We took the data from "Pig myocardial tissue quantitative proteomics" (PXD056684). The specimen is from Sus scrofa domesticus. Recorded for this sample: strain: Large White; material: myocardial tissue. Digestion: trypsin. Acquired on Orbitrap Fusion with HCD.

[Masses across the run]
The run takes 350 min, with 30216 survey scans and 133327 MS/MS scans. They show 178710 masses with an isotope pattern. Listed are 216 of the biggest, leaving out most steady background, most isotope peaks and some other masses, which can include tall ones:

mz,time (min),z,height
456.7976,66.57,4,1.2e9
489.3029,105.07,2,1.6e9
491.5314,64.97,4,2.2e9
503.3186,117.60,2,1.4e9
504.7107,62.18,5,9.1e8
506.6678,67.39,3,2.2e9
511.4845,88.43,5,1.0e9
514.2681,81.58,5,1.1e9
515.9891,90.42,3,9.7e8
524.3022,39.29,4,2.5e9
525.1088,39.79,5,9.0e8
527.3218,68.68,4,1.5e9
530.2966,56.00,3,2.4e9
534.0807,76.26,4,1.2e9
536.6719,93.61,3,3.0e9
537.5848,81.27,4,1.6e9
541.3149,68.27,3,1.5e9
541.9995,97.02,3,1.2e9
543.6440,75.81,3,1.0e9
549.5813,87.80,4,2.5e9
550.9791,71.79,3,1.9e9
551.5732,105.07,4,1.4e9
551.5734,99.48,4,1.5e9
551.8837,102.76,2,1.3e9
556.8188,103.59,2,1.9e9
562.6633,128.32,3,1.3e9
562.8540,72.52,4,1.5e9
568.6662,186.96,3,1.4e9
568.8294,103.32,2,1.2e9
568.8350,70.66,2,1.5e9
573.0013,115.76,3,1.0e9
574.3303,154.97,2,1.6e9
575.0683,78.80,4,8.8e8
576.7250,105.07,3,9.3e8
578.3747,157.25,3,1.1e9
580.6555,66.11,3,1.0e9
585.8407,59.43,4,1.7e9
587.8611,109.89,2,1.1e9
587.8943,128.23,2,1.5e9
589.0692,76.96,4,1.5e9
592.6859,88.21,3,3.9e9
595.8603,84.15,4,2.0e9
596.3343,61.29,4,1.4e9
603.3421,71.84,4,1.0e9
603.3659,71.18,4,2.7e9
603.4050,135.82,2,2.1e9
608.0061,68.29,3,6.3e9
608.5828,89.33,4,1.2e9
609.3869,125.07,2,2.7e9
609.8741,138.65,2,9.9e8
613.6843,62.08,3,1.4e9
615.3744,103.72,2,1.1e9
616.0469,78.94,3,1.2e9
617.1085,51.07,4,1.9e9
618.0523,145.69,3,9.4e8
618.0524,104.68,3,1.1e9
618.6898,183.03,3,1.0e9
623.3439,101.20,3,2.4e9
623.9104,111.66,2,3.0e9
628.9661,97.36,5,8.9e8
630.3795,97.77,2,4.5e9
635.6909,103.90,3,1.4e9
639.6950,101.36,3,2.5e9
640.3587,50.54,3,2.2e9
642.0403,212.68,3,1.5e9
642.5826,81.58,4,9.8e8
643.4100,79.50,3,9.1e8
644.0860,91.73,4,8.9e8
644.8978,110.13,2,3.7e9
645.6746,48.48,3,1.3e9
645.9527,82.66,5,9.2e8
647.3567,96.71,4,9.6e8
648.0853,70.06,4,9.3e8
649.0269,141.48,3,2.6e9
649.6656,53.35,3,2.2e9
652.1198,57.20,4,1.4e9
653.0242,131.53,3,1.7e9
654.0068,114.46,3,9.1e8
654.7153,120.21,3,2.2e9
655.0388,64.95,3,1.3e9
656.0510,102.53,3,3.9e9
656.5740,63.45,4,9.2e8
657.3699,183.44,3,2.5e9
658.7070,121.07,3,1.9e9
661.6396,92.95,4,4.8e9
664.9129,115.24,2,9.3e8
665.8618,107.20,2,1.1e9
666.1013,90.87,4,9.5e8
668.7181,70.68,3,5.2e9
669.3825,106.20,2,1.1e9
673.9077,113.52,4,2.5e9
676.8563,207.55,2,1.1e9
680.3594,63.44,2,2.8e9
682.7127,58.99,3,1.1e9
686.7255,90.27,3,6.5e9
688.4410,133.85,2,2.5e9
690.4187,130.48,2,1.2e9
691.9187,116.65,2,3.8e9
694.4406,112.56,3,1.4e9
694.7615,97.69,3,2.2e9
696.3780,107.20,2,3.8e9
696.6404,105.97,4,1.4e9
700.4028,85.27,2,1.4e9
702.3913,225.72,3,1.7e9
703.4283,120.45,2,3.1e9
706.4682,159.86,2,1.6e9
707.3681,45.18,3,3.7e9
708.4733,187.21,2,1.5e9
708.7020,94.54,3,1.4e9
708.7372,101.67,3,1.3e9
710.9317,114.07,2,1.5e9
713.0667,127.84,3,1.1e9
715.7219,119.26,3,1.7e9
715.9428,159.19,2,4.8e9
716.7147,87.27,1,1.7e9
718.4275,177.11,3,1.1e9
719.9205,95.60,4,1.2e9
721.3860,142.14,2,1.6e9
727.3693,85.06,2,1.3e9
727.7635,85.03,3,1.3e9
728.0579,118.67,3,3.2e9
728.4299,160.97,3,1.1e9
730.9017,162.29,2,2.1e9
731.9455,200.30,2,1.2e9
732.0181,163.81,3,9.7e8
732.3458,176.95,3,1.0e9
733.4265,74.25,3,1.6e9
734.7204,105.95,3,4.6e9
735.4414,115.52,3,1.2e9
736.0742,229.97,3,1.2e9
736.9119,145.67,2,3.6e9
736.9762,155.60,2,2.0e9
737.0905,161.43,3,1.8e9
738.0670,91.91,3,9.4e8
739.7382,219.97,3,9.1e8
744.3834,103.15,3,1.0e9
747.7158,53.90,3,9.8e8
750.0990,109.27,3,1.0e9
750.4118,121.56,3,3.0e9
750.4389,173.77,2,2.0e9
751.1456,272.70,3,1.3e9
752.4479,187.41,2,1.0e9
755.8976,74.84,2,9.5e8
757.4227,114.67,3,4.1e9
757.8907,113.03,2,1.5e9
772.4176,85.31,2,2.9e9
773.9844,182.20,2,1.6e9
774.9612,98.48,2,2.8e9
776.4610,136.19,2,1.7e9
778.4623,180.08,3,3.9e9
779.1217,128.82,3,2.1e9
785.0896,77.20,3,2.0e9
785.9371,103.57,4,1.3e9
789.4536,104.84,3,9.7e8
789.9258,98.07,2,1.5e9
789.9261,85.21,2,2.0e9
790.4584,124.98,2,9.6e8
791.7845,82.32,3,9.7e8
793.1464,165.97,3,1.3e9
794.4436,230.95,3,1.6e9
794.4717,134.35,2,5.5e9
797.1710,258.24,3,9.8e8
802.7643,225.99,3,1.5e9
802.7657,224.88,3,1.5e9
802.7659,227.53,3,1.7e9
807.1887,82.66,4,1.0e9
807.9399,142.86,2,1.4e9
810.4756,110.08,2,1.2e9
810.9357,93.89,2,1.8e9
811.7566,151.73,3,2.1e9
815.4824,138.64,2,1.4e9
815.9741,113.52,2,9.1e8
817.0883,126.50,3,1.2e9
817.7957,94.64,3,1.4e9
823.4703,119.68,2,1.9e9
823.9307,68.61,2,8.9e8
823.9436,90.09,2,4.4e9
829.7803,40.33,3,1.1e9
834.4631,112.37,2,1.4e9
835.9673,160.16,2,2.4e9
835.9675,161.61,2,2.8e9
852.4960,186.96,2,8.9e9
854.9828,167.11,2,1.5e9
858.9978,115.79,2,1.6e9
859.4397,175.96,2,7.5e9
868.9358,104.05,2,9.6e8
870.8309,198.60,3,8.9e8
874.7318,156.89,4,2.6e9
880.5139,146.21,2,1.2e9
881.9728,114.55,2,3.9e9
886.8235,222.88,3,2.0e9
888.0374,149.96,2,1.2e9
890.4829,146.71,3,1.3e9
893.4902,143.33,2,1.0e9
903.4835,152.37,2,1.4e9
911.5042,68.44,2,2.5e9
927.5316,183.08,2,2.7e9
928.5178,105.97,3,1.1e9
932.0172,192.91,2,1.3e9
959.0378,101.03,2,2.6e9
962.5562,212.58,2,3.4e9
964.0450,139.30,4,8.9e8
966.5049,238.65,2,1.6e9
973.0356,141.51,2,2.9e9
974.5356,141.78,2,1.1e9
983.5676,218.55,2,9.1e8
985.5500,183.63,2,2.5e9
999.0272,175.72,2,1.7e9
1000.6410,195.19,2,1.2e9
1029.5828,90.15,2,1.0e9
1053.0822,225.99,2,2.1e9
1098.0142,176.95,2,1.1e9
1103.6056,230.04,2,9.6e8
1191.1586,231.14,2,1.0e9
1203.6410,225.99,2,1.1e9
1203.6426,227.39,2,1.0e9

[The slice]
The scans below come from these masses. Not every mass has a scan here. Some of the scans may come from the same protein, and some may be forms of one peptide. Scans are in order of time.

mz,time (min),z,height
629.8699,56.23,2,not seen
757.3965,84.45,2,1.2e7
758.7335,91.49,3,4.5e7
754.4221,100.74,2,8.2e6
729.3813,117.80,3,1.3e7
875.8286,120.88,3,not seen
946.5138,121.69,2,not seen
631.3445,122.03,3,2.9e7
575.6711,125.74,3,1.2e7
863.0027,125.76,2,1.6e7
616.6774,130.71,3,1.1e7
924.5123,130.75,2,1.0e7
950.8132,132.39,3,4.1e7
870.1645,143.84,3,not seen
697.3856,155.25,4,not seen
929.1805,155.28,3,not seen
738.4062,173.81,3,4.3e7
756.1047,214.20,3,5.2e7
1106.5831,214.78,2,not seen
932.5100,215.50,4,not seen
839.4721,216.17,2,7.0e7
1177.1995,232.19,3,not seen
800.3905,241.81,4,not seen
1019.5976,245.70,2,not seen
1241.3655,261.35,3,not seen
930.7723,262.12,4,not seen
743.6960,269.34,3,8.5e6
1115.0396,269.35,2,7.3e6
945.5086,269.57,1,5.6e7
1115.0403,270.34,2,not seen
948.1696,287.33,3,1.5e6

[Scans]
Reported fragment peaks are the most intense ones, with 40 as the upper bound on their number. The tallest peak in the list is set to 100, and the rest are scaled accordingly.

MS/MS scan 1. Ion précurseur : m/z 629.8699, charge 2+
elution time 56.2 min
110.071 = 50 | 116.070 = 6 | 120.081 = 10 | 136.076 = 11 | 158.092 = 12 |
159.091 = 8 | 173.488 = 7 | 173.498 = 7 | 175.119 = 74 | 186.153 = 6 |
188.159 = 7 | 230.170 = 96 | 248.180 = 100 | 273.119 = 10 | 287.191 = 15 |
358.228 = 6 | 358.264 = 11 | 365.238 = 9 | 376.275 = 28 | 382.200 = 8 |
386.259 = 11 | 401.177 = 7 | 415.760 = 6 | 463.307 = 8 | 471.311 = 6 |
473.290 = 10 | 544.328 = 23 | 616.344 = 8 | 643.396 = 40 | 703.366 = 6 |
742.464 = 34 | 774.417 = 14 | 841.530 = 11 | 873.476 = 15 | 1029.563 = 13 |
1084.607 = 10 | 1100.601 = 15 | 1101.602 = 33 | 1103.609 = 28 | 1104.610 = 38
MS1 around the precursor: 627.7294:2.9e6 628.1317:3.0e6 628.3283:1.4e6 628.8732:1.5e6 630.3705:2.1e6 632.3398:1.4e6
Peak assignments:
mz,ion
175.119,y1+
616.344,y6+
873.476,y9+
287.191,b1+
386.259,b2+
473.290,b3+
544.328,b4+
643.396,b5+
742.464,b6+
841.530,b7+
1084.607,b10+
158.092,y1-NH3+
273.119,y2-NH3+
401.177,y4-NH3+
358.264,a2+
230.170,whole tag
Plausible peptides:
  (tmt)-GVSAVVVGADR (0.99)
Source protein: Methylthioribose-1-phosphate isomerase (MRI1, A0A8D1Q6A0)

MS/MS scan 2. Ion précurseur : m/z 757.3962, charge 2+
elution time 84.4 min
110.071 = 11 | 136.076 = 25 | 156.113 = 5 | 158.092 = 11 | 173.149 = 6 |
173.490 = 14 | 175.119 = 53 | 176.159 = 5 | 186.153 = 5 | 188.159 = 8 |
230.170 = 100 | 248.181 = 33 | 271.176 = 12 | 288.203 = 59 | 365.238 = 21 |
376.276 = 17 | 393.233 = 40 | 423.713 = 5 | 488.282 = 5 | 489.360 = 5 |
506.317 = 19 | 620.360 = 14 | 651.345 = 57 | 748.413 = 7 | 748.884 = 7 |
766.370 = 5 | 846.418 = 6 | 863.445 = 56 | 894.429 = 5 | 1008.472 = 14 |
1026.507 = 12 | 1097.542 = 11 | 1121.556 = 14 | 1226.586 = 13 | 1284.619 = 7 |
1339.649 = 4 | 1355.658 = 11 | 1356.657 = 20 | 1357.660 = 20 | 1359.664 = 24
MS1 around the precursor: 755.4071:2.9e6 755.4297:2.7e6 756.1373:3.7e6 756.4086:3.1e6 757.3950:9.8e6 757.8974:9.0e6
Peak assignments:
mz,ion
175.119,y1+
288.203,y2+
488.282,y4+
651.345,y5+
766.370,y6+
894.429,y7+
1008.472,y8+
1121.556,y9+
393.233,b1+
506.317,b2+
620.360,b3+
748.413,b4+
863.445,b5+
1026.507,b6+
1097.542,b7+
1226.586,b8+
158.092,y1-NH3+
271.176,y2-NH3+
846.418,b5-NH3+
365.238,a1+
748.884,precursor-NH3++
136.076,imm Y
230.170,whole tag
Plausible peptides:
  (tmt)-YLNQDYAELR (0.99)
Source protein: Calpain-2 catalytic subunit (A0A8D1V4E1)

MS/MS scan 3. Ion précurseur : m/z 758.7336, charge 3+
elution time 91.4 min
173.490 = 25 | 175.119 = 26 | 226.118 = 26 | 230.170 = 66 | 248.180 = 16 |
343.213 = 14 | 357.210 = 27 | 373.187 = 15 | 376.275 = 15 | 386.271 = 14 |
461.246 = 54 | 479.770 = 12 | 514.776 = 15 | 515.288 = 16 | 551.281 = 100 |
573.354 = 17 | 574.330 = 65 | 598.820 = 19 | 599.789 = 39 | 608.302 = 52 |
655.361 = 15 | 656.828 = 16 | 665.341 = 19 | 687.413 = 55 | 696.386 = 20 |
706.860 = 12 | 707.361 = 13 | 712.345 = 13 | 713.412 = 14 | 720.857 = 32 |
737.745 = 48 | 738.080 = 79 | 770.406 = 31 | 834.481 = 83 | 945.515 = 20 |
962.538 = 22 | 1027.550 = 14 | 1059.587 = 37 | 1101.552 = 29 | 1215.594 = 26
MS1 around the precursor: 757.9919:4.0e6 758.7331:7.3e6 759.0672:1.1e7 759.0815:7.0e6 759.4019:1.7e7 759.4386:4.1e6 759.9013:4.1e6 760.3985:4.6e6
Peak assignments:
mz,ion
175.119,y1+
461.246,y5+
574.330,y6+
687.413,y7+
834.481,y8+
962.538,y9+
1059.587,y10+
386.271,b1+
713.412,b4+
357.210,b4++
1101.552,b7+
551.281,b7++
1215.594,b8+
608.302,b8++
656.828,b9++
720.857,b10++
945.515,y9-NH3+
696.386,b4-NH3+
599.789,b8-NH3++
712.345,b10-NH3++
226.118,PQ internal
373.187,PQF internal
230.170,whole tag
Plausible peptides:
  (tmt)-RPTEIC(cam)DNPQFIIGGATR (0.99)
Source protein: Calpain-2 catalytic subunit (A0A8D1V4E1)

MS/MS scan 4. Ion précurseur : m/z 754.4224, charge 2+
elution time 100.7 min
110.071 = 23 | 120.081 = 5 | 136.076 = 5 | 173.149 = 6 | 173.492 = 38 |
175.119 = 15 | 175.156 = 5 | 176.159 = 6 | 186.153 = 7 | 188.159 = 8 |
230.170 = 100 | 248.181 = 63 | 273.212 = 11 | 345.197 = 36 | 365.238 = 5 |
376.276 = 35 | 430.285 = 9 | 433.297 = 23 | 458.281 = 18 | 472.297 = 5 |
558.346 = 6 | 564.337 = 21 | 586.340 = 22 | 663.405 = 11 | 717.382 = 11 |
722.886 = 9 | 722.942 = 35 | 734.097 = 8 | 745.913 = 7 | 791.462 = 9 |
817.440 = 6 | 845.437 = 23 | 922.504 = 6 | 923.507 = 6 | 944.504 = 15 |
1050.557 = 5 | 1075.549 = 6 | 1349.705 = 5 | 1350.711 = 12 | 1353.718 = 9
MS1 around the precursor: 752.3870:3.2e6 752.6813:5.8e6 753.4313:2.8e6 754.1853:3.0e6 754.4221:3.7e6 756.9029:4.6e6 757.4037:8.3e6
Peak assignments:
mz,ion
376.276,y1+
433.297,y2+
564.337,y3+
663.405,y4+
791.462,y5+
922.504,y6+
1050.557,y7+
345.197,b1+
458.281,b2+
586.340,b3+
717.382,b4+
845.437,b5+
944.504,b6+
1075.549,b7+
430.285,a2+
558.346,a3+
817.440,a5+
745.913,precursor-NH3++
230.170,whole tag
923.507,y6+ M+1
Plausible peptides:
  (tmt)-DIQMQVMGK(tmt) (0.99)
Source protein: Adenylyl cyclase-associated protein (CAP2, A0A4X1VN46)

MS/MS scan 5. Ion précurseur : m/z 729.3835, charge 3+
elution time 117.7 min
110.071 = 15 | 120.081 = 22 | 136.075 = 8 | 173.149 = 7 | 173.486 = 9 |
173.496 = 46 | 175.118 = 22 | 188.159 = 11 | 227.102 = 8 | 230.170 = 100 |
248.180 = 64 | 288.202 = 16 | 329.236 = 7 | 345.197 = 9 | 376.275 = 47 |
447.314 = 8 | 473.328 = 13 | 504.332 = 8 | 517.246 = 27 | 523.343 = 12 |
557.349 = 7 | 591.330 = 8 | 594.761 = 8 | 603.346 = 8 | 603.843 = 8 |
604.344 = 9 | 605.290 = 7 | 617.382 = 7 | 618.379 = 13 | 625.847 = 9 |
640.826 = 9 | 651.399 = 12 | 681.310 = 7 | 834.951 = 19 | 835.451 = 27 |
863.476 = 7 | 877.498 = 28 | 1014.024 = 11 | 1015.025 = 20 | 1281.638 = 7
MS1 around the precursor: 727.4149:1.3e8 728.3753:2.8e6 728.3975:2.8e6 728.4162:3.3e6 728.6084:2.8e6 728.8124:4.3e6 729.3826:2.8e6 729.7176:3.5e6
Peak assignments:
mz,ion
376.275,y1+
523.343,y2+
651.399,y3+
877.498,y5+
834.951,y11++
345.197,b1+
517.246,b3+
605.290,b8++
120.081,imm F
136.075,imm Y
230.170,whole tag
835.451,y11++ M+1
Plausible peptides:
  (tmt)-DGDYREFPVPEQFK(tmt) isolated at M+1 (0.99)
Source protein: Adenylyl cyclase-associated protein (CAP2, A0A4X1VN46)

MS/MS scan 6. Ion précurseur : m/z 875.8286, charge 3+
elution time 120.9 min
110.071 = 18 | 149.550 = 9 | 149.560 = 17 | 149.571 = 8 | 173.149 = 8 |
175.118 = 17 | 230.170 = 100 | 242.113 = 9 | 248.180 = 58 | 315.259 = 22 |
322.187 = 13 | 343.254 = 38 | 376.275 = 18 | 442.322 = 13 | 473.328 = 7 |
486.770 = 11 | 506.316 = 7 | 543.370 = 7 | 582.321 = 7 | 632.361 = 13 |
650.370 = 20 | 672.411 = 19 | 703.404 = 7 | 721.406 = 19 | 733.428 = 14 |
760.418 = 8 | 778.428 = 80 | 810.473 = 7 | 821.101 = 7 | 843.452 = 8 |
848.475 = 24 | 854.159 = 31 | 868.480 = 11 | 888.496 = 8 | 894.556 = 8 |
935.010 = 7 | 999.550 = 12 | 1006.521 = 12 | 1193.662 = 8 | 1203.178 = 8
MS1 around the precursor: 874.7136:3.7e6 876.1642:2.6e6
Peak assignments:
mz,ion
894.556,y6+
343.254,b1+
442.322,b2+
543.370,b3+
672.411,b4+
999.550,b7+
315.259,a1+
854.159,precursor-CH4SO+++
230.170,whole tag
Plausible peptides:
  (tmt)-LVTEPTEIM(ox)VSERPPK(tmt)PLN isolated at M+1 (0.85)
Source protein: Adenylyl cyclase-associated protein (CAP2, A0A4X1VN46)

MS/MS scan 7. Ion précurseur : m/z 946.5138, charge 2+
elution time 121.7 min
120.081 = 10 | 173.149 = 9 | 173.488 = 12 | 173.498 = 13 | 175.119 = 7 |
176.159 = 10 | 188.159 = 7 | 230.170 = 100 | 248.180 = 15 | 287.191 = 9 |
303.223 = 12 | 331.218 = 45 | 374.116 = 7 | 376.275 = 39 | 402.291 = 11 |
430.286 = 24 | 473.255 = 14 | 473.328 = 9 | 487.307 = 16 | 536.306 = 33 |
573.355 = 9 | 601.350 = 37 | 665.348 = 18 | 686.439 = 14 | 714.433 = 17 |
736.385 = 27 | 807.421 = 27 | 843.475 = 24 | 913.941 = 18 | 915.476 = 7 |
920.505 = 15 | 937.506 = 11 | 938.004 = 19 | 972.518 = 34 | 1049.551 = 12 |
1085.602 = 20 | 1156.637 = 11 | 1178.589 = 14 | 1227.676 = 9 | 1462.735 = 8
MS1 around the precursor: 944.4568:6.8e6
Peak assignments:
mz,ion
376.275,y1+
536.306,y2+
665.348,y3+
736.385,y4+
807.421,y5+
920.505,y6+
1049.551,y7+
1178.589,y8+
1462.735,y11+
331.218,b1+
430.286,b2+
487.307,b3+
601.350,b4+
714.433,b5+
843.475,b6+
972.518,b7+
1085.602,b8+
1156.637,b9+
1227.676,b10+
303.223,a1+
402.291,a2+
573.355,a4+
686.439,a5+
937.506,precursor-H2O++
938.004,precursor-NH3++
230.170,whole tag
Plausible peptides:
  (tmt)-TVGNIEELAAEC(cam)K(tmt) (0.99)
Source protein: Dehydrogenase/reductase SDR family member 11 (DHRS11, F1S1B9)

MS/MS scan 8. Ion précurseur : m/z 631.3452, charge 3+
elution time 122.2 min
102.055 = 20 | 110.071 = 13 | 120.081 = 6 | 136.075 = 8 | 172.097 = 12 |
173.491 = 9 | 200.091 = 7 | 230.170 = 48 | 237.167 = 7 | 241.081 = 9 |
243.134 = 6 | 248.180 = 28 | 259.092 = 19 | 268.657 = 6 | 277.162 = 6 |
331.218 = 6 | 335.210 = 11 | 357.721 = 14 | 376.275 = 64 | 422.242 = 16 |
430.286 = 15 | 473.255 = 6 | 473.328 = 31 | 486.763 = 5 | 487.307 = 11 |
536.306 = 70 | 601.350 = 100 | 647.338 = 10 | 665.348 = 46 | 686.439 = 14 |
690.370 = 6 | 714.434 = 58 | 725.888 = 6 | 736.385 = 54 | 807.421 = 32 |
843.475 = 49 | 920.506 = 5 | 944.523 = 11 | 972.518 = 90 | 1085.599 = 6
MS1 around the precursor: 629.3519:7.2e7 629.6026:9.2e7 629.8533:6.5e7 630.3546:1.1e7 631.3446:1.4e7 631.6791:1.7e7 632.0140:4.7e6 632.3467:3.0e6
The same neutral mass as scan 7, in a different charge state. Shared peaks include scan 7's b7+, b8+, y1+, y2+, y3+, y4+, y5+ and y6+.
Peak assignments:
mz,ion
376.275,y1+
536.306,y2+
268.657,y2++
665.348,y3+
736.385,y4+
807.421,y5+
920.506,y6+
331.218,b1+
430.286,b2+
487.307,b3+
601.350,b4+
714.434,b5+
843.475,b6+
972.518,b7+
1085.599,b8+
647.338,y3-H2O+
686.439,a5+
944.523,a7+
241.081,EE-H2O internal
243.134,IE internal
259.092,EE internal
102.055,imm E
230.170,whole tag
Plausible peptides:
  (tmt)-TVGNIEELAAEC(cam)K(tmt) (0.99)
Source protein: Dehydrogenase/reductase SDR family member 11 (DHRS11, F1S1B9)

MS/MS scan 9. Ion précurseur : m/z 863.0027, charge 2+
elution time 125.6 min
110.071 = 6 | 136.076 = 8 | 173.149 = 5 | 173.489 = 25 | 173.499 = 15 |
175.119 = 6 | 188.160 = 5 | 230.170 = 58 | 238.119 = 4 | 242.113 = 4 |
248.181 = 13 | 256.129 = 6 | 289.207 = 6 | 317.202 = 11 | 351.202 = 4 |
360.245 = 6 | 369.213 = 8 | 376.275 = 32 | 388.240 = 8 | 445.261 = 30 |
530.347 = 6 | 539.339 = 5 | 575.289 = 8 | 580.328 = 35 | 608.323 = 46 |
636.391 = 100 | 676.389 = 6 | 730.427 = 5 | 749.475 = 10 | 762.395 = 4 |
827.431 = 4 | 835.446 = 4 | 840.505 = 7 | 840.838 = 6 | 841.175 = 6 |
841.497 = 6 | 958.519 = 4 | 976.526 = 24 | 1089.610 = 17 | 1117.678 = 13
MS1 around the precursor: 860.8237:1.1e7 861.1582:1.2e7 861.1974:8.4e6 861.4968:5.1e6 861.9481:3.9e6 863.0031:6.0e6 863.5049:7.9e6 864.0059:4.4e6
Peak assignments:
mz,ion
376.275,y1+
539.339,y2+
636.391,y3+
749.475,y4+
1117.678,y8+
317.202,b1+
388.240,b2+
445.261,b3+
608.323,b4+
762.395,b6+
976.526,b8+
1089.610,b9+
958.519,b8-H2O+
289.207,a1+
360.245,a2+
580.328,a4+
238.119,PGT-H2O internal
256.129,PGT internal
369.213,PGTL internal
136.076,imm Y
230.170,whole tag
Plausible peptides:
  (tmt)-SAGYPGTLIPYK(tmt) (0.99)
Source protein: Dehydrogenase/reductase SDR family member 11 (DHRS11, F1S1B9)

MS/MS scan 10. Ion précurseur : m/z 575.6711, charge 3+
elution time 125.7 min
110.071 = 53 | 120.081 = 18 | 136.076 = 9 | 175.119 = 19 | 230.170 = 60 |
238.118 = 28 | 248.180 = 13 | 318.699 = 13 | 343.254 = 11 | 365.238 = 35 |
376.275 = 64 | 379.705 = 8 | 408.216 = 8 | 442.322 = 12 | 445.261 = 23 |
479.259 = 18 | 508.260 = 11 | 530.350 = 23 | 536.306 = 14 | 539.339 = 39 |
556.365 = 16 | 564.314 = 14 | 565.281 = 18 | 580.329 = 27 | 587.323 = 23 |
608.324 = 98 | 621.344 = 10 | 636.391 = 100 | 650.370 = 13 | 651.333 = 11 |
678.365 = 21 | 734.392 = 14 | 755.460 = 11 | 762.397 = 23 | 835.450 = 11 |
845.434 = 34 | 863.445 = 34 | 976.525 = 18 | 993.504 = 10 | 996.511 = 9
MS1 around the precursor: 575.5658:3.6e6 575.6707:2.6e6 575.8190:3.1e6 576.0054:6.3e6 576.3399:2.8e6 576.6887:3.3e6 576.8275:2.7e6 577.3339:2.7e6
The same neutral mass as scan 9, at another charge and at about the same time. The peaks in common include scan 9's b3+, b4+, b6+, b8+, y1+, y2+ and y3+.
Peak assignments:
mz,ion
376.275,y1+
539.339,y2+
636.391,y3+
318.699,y3++
445.261,b3+
608.324,b4+
762.397,b6+
863.445,b7+
976.525,b8+
845.434,b7-H2O+
580.329,a4+
835.450,a7+
136.076,imm Y
230.170,whole tag
Plausible peptides:
  (tmt)-SAGYPGTLIPYK(tmt) (0.99)
Source protein: Dehydrogenase/reductase SDR family member 11 (DHRS11, F1S1B9)

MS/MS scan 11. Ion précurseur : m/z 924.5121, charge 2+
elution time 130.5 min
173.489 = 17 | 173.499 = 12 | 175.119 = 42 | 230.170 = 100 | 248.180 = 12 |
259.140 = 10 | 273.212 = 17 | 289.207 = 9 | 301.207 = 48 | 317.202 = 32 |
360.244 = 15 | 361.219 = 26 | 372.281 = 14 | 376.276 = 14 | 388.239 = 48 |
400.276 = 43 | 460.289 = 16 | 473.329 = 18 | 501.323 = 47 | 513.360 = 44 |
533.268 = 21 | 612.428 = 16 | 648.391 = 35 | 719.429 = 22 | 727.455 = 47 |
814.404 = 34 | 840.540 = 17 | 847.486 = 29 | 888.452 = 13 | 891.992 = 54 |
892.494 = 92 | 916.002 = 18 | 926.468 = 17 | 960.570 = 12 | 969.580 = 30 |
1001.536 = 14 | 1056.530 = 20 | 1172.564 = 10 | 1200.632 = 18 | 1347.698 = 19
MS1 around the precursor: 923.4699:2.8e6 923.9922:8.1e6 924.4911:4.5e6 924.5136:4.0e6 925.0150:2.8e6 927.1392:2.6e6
Peak assignments:
mz,ion
175.119,y1+
460.289,y4+
888.452,y8+
1001.536,y9+
1200.632,y11+
1347.698,y12+
317.202,b1+
388.239,b2+
501.323,b3+
648.391,b4+
719.429,b5+
847.486,b6+
960.570,b7+
259.140,y2-NH3+
289.207,a1+
360.244,a2+
473.329,a3+
916.002,precursor-NH3++
230.170,whole tag
Plausible peptides:
  (tmt)-SALFAQLNQGEAITR (0.99)
Source protein: Adenylyl cyclase-associated protein (CAP2, A0A4X1VN46)
Likely interfering peptide: (tmt)-AVLVDLEPGTM(ox)DSVR (2+, m/z 923.99): y3+ 361.219, b2+ 400.276, b3+ 513.360, b4+ 612.428, b5+ 727.455, b6+ 840.540, b7+ 969.580

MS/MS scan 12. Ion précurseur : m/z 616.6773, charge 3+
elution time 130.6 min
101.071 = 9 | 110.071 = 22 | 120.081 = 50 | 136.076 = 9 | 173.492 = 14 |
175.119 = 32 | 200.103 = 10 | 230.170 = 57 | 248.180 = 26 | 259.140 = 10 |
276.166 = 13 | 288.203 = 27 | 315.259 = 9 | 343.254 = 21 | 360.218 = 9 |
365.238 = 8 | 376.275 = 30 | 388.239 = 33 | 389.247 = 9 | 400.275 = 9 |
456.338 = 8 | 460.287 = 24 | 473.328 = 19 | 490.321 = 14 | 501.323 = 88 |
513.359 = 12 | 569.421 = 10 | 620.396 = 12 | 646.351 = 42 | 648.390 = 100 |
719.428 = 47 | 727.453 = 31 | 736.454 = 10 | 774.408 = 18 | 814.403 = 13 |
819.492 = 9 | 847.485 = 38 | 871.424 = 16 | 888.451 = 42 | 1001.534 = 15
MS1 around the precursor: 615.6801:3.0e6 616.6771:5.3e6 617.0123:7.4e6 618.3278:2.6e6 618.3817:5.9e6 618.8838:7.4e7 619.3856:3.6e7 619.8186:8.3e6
The same neutral mass as scan 11, in a different charge state and at about the same time. Shared peaks include that scan's b3+, b4+, b5+, b6+, y1+, y4+, y8+ and y9+.
Peak assignments:
mz,ion
175.119,y1+
276.166,y2+
389.247,y3+
460.287,y4+
646.351,y6+
774.408,y7+
888.451,y8+
1001.534,y9+
388.239,b2+
501.323,b3+
648.390,b4+
719.428,b5+
847.485,b6+
259.140,y2-NH3+
871.424,y8-NH3+
473.328,a3+
620.396,a4+
819.492,a6+
200.103,AQ internal
101.071,imm Q
120.081,imm F
230.170,whole tag
Plausible peptides:
  (tmt)-SALFAQLNQGEAITR (0.99)
Source protein: Adenylyl cyclase-associated protein (CAP2, A0A4X1VN46)

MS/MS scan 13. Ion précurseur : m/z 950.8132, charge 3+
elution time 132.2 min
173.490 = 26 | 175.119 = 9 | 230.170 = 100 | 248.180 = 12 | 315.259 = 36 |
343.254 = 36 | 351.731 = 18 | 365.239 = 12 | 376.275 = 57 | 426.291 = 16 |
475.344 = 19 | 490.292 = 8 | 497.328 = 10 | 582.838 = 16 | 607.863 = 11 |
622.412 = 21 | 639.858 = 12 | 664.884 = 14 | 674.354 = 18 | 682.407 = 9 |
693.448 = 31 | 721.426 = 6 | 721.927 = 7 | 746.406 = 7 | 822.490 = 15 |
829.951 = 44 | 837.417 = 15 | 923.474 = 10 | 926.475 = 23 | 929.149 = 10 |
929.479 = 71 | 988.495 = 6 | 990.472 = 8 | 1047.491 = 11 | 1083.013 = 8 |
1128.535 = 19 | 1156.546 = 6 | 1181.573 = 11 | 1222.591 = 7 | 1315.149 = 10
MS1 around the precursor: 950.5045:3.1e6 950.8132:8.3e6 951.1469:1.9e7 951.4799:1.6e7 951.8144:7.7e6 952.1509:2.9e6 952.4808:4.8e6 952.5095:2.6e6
Peak assignments: -
Plausible peptides: no reliable match

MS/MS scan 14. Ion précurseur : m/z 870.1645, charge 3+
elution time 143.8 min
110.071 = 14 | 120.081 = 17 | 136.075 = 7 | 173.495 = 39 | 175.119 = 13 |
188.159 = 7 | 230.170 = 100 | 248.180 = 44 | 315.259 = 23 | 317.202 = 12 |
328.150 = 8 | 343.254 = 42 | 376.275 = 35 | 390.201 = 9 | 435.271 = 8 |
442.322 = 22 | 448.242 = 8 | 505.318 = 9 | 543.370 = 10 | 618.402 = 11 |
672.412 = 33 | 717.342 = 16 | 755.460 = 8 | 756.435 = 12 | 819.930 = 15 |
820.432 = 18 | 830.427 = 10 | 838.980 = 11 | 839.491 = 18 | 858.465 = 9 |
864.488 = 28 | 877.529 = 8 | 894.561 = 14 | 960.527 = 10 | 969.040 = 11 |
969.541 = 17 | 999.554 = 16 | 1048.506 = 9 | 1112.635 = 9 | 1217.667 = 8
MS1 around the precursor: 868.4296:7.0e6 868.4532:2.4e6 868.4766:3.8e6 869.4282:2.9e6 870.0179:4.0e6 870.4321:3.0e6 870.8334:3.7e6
Peak assignments:
mz,ion
894.561,y6+
969.040,y15++
343.254,b1+
442.322,b2+
543.370,b3+
672.412,b4+
999.554,b7+
1112.635,b8+
877.529,y6-NH3+
960.527,y15-NH3++
315.259,a1+
864.488,precursor-NH3+++
328.150,TEP internal
230.170,whole tag
969.541,y15++ M+1
Plausible peptides:
  (tmt)-LVTEPTEIMVSERPPK(tmt)PLN (0.90)
Source protein: Adenylyl cyclase-associated protein (CAP2, A0A4X1VN46)

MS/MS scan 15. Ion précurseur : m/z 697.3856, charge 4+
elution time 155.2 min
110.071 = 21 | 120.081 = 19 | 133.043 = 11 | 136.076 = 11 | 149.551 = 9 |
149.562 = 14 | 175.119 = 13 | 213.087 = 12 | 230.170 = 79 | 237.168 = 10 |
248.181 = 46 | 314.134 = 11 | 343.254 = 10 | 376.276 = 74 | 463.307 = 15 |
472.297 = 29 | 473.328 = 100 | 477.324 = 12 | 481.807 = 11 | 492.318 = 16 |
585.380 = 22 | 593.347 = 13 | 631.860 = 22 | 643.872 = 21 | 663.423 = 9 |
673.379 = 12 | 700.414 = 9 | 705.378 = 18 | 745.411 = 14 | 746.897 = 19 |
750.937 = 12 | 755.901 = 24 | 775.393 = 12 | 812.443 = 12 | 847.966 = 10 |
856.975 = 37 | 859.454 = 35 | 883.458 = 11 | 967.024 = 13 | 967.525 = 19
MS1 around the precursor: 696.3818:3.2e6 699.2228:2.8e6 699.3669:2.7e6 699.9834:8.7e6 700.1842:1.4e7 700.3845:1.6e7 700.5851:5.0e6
Peak assignments:
mz,ion
376.276,y1+
492.318,y4++
593.347,y6++
643.872,y7++
700.414,y8++
750.937,y9++
856.975,y11++
343.254,b1+
472.297,b2+
585.380,b3+
745.411,b4+
859.454,b5+
847.966,y11-H2O++
314.134,TPD internal
133.043,imm C(cam)
136.076,imm Y
230.170,whole tag
Plausible peptides:
  (tmt)-LEIC(cam)NLTPDTLTSDSYK(tmt)K(tmt) isolated at M+1 (0.99)
Source protein: Calpain-2 catalytic subunit (A0A8D1V4E1)

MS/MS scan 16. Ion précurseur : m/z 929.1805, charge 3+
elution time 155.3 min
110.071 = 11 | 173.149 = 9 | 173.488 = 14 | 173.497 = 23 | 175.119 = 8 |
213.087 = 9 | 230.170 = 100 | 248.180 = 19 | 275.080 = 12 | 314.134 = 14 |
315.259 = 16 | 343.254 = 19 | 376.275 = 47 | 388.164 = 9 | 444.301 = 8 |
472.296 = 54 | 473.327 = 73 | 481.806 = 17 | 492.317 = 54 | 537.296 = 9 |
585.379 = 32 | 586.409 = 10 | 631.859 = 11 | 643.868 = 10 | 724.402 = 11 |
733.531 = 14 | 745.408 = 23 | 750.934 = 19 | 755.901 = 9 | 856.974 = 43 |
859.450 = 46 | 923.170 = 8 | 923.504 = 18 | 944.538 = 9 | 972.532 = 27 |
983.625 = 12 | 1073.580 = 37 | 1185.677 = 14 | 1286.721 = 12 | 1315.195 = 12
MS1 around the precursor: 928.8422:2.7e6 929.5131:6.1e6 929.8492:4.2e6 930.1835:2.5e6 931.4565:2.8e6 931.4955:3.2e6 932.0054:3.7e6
Peak assignments:
mz,ion
376.275,y1+
733.531,y2+
983.625,y4+
492.317,y4++
1185.677,y6+
1286.721,y7+
643.868,y7++
750.934,y9++
856.974,y11++
343.254,b1+
472.296,b2+
585.379,b3+
745.408,b4+
859.450,b5+
972.532,b6+
1073.580,b7+
315.259,a1+
444.301,a2+
944.538,a6+
923.170,precursor-H2O+++
923.504,precursor-NH3+++
213.087,PD internal
275.080,C(cam)N internal
314.134,TPD internal
388.164,IC(cam)N internal
230.170,whole tag
Plausible peptides:
  (tmt)-LEIC(cam)NLTPDTLTSDSYK(tmt)K(tmt) (0.99)
Source protein: Calpain-2 catalytic subunit (A0A8D1V4E1)

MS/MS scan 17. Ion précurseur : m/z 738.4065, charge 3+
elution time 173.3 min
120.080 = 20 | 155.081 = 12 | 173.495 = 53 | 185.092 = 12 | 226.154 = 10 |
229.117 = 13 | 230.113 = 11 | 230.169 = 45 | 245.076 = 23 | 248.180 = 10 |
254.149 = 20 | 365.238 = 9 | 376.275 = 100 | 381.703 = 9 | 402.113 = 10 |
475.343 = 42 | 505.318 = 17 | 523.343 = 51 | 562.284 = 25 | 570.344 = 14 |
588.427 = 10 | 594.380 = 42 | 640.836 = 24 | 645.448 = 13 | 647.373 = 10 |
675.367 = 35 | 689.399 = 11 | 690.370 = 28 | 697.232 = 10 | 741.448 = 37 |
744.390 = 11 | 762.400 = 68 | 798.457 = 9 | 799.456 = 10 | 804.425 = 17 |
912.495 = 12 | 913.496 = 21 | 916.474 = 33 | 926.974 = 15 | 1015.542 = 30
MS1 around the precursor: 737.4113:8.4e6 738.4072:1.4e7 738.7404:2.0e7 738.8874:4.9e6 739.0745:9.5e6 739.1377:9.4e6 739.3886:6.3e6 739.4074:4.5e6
Peak assignments:
mz,ion
376.275,y1+
523.343,y2+
594.380,y3+
741.448,y4+
562.284,b3+
675.367,b4+
762.400,b5+
916.474,b7+
1015.542,b8+
744.390,b5-H2O+
647.373,a4+
155.081,PG internal
185.092,SP internal
229.117,VE internal
230.113,TQ internal
254.149,PGV internal
120.080,imm F
230.169,whole tag
Plausible peptides:
  (tmt)-ATC(cam)ISPGVVETQFAFK(tmt) (0.99)
Source protein: Dehydrogenase/reductase SDR family member 11 (DHRS11, F1S1B9)

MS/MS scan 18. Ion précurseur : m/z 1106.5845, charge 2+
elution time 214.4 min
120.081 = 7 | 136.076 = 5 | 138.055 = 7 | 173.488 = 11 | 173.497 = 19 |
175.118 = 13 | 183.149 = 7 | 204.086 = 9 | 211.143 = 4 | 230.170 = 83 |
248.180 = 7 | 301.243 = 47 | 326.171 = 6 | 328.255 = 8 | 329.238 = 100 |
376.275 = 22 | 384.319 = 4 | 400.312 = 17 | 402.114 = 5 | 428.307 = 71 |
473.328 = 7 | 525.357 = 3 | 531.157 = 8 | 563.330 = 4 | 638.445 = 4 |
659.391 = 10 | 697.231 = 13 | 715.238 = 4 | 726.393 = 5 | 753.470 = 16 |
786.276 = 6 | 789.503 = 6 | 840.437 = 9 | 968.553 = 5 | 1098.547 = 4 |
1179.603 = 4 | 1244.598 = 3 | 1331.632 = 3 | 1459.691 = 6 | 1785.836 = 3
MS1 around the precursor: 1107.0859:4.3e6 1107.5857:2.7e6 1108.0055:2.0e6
Peak assignments:
mz,ion
175.118,y1+
563.330,y5+
726.393,y6+
840.437,y7+
1244.598,y10+
1331.632,y11+
1459.691,y12+
329.238,b1+
428.307,b2+
525.357,b3+
638.445,b4+
753.470,b5+
968.553,b7+
301.243,a1+
400.312,a2+
183.149,PL-CO internal
211.143,PL internal
326.171,PLD internal
120.081,imm F
136.076,imm Y
230.170,whole tag
Plausible peptides:
  (tmt)-VVPLDQSFQENYAGIFR (0.99)
Source protein: Calpain-2 catalytic subunit (A0A8D1V4E1)

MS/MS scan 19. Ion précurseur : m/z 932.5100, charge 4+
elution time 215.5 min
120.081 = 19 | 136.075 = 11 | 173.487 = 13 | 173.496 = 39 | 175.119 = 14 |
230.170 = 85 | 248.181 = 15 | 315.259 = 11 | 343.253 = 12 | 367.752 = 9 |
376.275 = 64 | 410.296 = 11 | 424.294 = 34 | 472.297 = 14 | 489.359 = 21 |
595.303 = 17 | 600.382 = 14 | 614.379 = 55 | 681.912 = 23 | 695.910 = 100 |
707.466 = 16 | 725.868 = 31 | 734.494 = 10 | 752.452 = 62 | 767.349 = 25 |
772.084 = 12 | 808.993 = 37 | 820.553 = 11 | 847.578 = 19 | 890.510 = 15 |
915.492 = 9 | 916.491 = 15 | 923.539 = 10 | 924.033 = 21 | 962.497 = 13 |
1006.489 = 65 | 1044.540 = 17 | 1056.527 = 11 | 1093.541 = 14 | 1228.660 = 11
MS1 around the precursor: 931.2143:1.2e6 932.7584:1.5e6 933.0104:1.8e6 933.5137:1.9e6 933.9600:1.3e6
Peak assignments:
mz,ion
175.119,y1+
595.303,y4+
767.349,y6+
725.868,y10++
1006.489,y15++
734.494,b2+
367.752,b2++
847.578,b3+
424.294,b3++
614.379,b7++
695.910,b8++
752.452,b9++
808.993,b10++
120.081,imm F
136.075,imm Y
230.170,whole tag
Plausible peptides:
  (tmt)-FK(tmt)LPPGEYILVPSTFEPNK(tmt)DGDFC(cam)IR (0.90)
Source protein: Calpain-2 catalytic subunit (A0A8D1V4E1)
Likely interfering peptide: (tmt)-IESLNEEIAFLK(tmt) (2+, m/z 932.54): y1+ 376.275, b2+ 472.297, y2+ 489.359, y4+ 707.466, y5+ 820.553, b6+ 915.492, b7+ 1044.540, b9+ 1228.660

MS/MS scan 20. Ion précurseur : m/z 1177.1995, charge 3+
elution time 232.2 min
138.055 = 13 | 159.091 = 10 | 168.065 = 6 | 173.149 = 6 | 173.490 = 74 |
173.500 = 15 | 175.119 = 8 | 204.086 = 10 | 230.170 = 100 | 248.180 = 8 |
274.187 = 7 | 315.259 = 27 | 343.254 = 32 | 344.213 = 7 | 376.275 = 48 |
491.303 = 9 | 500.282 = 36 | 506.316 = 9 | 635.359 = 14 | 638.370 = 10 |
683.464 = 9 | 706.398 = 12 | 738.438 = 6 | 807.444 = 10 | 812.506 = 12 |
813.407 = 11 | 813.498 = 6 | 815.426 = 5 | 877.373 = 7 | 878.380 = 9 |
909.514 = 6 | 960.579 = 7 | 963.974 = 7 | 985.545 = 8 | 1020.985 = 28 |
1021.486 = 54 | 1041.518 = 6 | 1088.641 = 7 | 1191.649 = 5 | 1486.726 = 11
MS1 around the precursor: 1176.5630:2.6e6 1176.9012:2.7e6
Peak assignments:
mz,ion
175.119,y1+
274.187,y2+
500.282,y4+
815.426,y7+
344.213,b1+
813.407,b5+
1041.518,b7+
159.091,imm W
230.170,whole tag
Plausible peptides:
  (tmt)-NPWGEVEWTGQWNDNC(cam)PNWNTVDPEVR isolated at M+1 (0.80)
Source protein: Calpain-2 catalytic subunit (A0A8D1V4E1), if the peptide is right

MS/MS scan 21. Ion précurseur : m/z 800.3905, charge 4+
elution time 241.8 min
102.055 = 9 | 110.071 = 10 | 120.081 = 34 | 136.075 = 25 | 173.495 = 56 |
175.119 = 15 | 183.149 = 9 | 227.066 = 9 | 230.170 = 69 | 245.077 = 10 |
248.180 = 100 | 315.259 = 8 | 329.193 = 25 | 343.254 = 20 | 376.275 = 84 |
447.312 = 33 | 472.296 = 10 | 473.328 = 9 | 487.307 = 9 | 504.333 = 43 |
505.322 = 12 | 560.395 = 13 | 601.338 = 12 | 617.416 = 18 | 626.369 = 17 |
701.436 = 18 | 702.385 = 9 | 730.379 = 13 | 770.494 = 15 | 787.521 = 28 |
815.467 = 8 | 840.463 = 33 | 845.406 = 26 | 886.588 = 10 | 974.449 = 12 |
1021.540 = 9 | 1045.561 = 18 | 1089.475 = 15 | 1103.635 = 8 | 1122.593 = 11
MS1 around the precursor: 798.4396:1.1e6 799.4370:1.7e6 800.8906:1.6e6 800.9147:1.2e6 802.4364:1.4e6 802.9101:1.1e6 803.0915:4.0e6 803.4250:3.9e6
Peak assignments:
mz,ion
376.275,y1+
504.333,y2+
617.416,y3+
787.521,y5+
886.588,y6+
343.254,b1+
472.296,b2+
601.338,b3+
730.379,b4+
845.406,b5+
974.449,b6+
1089.475,b7+
487.307,y2-NH3+
770.494,y5-NH3+
315.259,a1+
702.385,a4+
227.066,ED-H2O internal
245.077,ED internal
102.055,imm E
120.081,imm F
230.170,whole tag
Plausible peptides:
  (tmt)-LEEEDEDQEDGESGC(cam)TFLVGLIQK(tmt) (0.99)
Source protein: Calpain-2 catalytic subunit (A0A8D1V4E1)

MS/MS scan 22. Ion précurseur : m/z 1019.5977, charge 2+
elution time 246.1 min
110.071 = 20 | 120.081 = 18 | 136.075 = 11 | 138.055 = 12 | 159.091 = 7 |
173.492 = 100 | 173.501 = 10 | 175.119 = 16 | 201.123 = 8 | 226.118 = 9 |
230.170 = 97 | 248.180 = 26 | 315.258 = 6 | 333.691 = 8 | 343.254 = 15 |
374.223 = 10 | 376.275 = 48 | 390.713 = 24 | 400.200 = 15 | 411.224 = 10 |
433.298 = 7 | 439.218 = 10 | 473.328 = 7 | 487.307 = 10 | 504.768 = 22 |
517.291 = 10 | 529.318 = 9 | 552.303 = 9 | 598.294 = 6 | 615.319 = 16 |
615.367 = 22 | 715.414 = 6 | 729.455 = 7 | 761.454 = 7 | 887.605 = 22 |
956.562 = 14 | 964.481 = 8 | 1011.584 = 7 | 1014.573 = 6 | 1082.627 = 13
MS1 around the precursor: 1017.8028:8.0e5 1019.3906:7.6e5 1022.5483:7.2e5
Peak assignments:
mz,ion
175.119,y1+
615.319,y5+
1082.627,y9+
374.223,b2+
487.307,b3+
615.367,b4+
956.562,b7+
598.294,y5-NH3+
230.170,whole tag
Plausible peptides:
  (tmt)-GSLQILDQLLLPQQSR (0.90)
Source protein: Methylthioribose-1-phosphate isomerase (MRI1, A0A8D1Q6A0)

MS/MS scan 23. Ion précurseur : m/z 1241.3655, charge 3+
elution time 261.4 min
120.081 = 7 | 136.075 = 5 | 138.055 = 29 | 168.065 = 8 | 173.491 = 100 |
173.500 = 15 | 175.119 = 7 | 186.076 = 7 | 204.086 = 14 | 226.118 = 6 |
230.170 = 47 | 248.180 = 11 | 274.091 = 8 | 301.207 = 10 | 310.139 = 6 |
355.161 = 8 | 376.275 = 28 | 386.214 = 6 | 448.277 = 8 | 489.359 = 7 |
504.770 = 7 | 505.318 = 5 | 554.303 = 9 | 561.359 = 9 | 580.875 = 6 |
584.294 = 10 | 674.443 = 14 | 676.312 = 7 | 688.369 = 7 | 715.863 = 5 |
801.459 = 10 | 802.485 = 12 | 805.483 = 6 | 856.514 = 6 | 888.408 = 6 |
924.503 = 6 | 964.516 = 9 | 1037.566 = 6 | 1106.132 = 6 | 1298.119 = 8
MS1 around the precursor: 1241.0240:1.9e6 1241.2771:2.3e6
Peak assignments:
mz,ion
376.275,y1+
505.318,y2+
802.485,y5+
301.207,b1+
448.277,b2+
561.359,b3+
674.443,b4+
805.483,b5+
355.161,PQE internal
120.081,imm F
136.075,imm Y
230.170,whole tag
Plausible peptides:
  (tmt)-AFLLMASQYQQPQENDVAALLK(tmt)PISEK(tmt) isolated at M+2 (0.70)
  (tmt)-AFLLMASQYQQPQEN(deam)DVAALLK(tmt)PISEK(tmt) isolated at M+1 (0.15)
Source protein: Adenylyl cyclase-associated protein (CAP2, A0A4X1VN46)

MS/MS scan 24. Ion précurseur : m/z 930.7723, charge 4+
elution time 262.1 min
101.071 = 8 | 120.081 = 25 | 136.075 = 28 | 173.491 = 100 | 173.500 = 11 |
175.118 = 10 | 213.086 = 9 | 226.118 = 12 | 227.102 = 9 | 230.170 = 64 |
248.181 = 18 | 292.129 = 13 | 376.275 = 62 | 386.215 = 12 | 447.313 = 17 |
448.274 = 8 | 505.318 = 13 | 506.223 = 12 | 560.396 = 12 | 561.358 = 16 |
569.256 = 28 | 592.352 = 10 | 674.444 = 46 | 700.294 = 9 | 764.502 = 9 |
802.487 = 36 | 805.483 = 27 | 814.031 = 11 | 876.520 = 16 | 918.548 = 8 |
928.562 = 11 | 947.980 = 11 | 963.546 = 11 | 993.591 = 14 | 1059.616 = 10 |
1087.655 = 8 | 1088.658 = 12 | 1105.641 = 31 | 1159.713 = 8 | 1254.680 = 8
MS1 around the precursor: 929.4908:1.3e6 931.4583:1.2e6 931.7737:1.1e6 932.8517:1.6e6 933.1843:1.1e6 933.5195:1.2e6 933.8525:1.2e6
Peak assignments:
mz,ion
376.275,y1+
505.318,y2+
592.352,y3+
802.487,y5+
764.502,y10++
814.031,y11++
928.562,y13++
1105.641,y16++
448.274,b2+
561.358,b3+
674.444,b4+
805.483,b5+
876.520,b6+
963.546,b7+
1254.680,b9+
226.118,QP internal
292.129,QY internal
101.071,imm Q
120.081,imm F
136.075,imm Y
230.170,whole tag
Plausible peptides:
  (tmt)-AFLLMASQYQQPQENDVAALLK(tmt)PISEK(tmt) (0.99)
Source protein: Adenylyl cyclase-associated protein (CAP2, A0A4X1VN46)

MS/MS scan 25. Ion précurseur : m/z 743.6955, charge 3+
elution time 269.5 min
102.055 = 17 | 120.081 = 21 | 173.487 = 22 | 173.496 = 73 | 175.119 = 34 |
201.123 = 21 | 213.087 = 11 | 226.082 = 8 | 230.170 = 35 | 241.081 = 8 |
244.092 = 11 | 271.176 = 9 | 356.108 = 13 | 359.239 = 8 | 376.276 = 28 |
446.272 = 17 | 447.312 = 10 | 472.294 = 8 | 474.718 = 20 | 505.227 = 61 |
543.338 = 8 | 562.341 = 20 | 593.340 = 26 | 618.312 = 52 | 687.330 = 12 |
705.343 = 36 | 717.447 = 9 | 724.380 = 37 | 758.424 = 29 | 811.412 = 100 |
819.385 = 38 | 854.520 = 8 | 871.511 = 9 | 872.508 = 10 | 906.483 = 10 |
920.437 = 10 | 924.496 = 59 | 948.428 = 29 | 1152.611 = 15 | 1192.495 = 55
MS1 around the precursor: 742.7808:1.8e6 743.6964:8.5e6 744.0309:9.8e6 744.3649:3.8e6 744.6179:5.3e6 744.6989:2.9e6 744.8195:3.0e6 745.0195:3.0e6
Peak assignments:
mz,ion
175.119,y1+
359.239,y3+
446.272,y4+
593.340,y5+
724.380,y6+
811.412,y7+
924.496,y8+
1152.611,y10+
920.437,y16++
505.227,b2+
618.312,b3+
705.343,b4+
819.385,b5+
948.428,b6+
1192.495,b8+
271.176,y2-NH3+
906.483,y8-H2O+
687.330,b4-H2O+
201.123,LS internal
226.082,NE-H2O internal
244.092,NE internal
102.055,imm E
120.081,imm F
230.170,whole tag
Plausible peptides:
  (tmt)-C(cam)DLSNEEDILSMFSAIR (0.99)
Source protein: Dehydrogenase/reductase SDR family member 11 (DHRS11, F1S1B9)

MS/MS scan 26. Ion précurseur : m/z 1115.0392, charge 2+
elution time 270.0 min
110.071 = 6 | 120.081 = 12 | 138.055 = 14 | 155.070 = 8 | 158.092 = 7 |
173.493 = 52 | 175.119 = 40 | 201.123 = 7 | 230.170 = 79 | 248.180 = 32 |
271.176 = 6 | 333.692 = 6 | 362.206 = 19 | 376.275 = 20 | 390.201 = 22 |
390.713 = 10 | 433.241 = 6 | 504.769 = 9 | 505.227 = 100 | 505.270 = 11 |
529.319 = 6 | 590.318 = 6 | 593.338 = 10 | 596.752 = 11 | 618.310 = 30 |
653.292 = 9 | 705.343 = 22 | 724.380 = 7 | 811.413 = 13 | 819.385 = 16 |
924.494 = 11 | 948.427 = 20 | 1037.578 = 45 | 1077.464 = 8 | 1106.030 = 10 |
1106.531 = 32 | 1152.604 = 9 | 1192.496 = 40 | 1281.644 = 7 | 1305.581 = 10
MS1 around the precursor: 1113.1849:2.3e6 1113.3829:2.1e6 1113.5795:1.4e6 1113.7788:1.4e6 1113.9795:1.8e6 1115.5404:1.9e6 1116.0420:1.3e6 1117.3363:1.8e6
Same neutral mass as scan 25, at another charge and at about the same time. Recurring here: scan 25's b6+, b8+, y1+, y5+, y6+, y7+, y8+ and y10+.
Peak assignments:
mz,ion
175.119,y1+
593.338,y5+
724.380,y6+
811.413,y7+
924.494,y8+
1037.578,y9+
1152.604,y10+
1281.644,y11+
390.201,b1+
505.227,b2+
618.310,b3+
705.343,b4+
819.385,b5+
948.427,b6+
1077.464,b7+
1192.496,b8+
1305.581,b9+
158.092,y1-NH3+
271.176,y2-NH3+
362.206,a1+
590.318,a3+
1106.030,precursor-H2O++
1106.531,precursor-NH3++
201.123,LS internal
120.081,imm F
230.170,whole tag
Plausible peptides:
  (tmt)-C(cam)DLSNEEDILSMFSAIR (0.99)
Source protein: Dehydrogenase/reductase SDR family member 11 (DHRS11, F1S1B9)

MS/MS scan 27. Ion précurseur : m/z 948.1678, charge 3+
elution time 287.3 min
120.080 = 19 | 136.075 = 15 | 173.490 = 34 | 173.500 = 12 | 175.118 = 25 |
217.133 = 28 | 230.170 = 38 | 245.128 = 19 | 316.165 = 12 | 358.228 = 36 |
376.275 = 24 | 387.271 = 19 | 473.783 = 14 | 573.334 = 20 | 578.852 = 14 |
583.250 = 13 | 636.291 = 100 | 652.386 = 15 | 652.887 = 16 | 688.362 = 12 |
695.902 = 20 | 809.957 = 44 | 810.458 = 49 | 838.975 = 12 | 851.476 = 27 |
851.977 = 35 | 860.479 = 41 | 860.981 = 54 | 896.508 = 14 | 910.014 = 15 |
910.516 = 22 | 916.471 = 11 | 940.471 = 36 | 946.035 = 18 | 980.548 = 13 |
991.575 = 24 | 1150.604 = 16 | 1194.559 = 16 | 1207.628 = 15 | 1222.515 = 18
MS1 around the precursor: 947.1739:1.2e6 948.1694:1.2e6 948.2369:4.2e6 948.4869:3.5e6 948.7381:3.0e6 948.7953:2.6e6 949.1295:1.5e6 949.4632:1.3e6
Peak assignments:
mz,ion
376.275,y1+
991.575,y7+
860.981,y13++
851.977,y13-H2O++
120.080,imm F
230.170,whole tag
Plausible peptides:
  (tmt)-FVESDADEELLFNIPFTGNVK(tmt) (0.60)
Source protein: PITH domain-containing protein 1 (PITHD1, A0A4X1VZ34), if the peptide is right
Likely interfering peptide: (tmt)-TEEK(tmt)PIFSLDTVASAESMSIYDDIDADVLR (4+, m/z 947.99): y1+ 175.118, y3+ 387.271, y5+ 573.334, y6+ 688.362, y8+ 916.471, y10+ 1194.559

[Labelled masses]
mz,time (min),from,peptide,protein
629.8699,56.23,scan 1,(tmt)-GVSAVVVGADR,MRI1
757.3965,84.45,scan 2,(tmt)-YLNQDYAELR,Calpain-2 catalytic subunit (A0A8D1V4E1)
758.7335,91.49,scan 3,(tmt)-RPTEIC(cam)DNPQFIIGGATR,Calpain-2 catalytic subunit (A0A8D1V4E1)
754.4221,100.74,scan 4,(tmt)-DIQMQVMGK(tmt),CAP2
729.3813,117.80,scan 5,(tmt)-DGDYREFPVPEQFK(tmt) isolated at M+1,CAP2
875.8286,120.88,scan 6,(tmt)-LVTEPTEIM(ox)VSERPPK(tmt)PLN isolated at M+1,CAP2
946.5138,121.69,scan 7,(tmt)-TVGNIEELAAEC(cam)K(tmt),DHRS11
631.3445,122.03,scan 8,(tmt)-TVGNIEELAAEC(cam)K(tmt),DHRS11
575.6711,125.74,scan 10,(tmt)-SAGYPGTLIPYK(tmt),DHRS11
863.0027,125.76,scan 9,(tmt)-SAGYPGTLIPYK(tmt),DHRS11
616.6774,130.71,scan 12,(tmt)-SALFAQLNQGEAITR,CAP2
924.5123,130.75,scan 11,(tmt)-SALFAQLNQGEAITR,CAP2
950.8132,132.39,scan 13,unknown,-
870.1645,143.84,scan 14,(tmt)-LVTEPTEIMVSERPPK(tmt)PLN,CAP2
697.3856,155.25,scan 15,(tmt)-LEIC(cam)NLTPDTLTSDSYK(tmt)K(tmt) isolated at M+1,Calpain-2 catalytic subunit (A0A8D1V4E1)
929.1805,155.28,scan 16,(tmt)-LEIC(cam)NLTPDTLTSDSYK(tmt)K(tmt),Calpain-2 catalytic subunit (A0A8D1V4E1)
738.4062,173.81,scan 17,(tmt)-ATC(cam)ISPGVVETQFAFK(tmt),DHRS11
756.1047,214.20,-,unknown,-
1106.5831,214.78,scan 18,(tmt)-VVPLDQSFQENYAGIFR,Calpain-2 catalytic subunit (A0A8D1V4E1)
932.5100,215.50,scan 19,(tmt)-FK(tmt)LPPGEYILVPSTFEPNK(tmt)DGDFC(cam)IR,Calpain-2 catalytic subunit (A0A8D1V4E1)
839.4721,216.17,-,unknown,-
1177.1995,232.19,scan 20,(tmt)-NPWGEVEWTGQWNDNC(cam)PNWNTVDPEVR isolated at M+1 (uncertain),"Calpain-2 catalytic subunit (A0A8D1V4E1), if the peptide is right"
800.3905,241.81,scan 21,(tmt)-LEEEDEDQEDGESGC(cam)TFLVGLIQK(tmt),Calpain-2 catalytic subunit (A0A8D1V4E1)
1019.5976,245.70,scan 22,(tmt)-GSLQILDQLLLPQQSR,MRI1
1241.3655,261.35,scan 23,(tmt)-AFLLMASQYQQPQENDVAALLK(tmt)PISEK(tmt) isolated at M+2 (uncertain),CAP2
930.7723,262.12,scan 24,(tmt)-AFLLMASQYQQPQENDVAALLK(tmt)PISEK(tmt),CAP2
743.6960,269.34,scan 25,(tmt)-C(cam)DLSNEEDILSMFSAIR,DHRS11
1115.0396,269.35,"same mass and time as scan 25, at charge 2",(tmt)-C(cam)DLSNEEDILSMFSAIR,DHRS11
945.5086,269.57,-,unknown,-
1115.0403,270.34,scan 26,(tmt)-C(cam)DLSNEEDILSMFSAIR,DHRS11
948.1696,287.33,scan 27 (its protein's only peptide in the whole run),(tmt)-FVESDADEELLFNIPFTGNVK(tmt) (uncertain),"PITHD1, if the peptide is right (rests on one peptide)"

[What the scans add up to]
- Scans 1 and 22: 2 peptides of Methylthioribose-1-phosphate isomerase (MRI1, A0A8D1Q6A0). These scans cover residues 50-65 and 303-313 of its 422 residues.
- Scans 2, 3, 15, 16, 18, 19 and 21: 6 peptides of Calpain-2 catalytic subunit (A0A8D1V4E1). These scans cover residues 216-225, 266-283, 313-329, 527-544, 580-603 and 664-689 of its 889 residues. Scan 20 may belong here too.
- Scans 4, 5, 6, 11, 12, 14, 23 and 24: 5 peptides of Adenylyl cyclase-associated protein (CAP2, A0A4X1VN46). These scans cover residues 87-113, 261-275, 399-407, 447-460 and 468-486 of its 486 residues.
- Scans 7, 8, 9, 10, 17, 25 and 26: 4 peptides of Dehydrogenase/reductase SDR family member 11 (DHRS11, F1S1B9). These scans cover residues 114-155 and 263-278 of its 396 residues.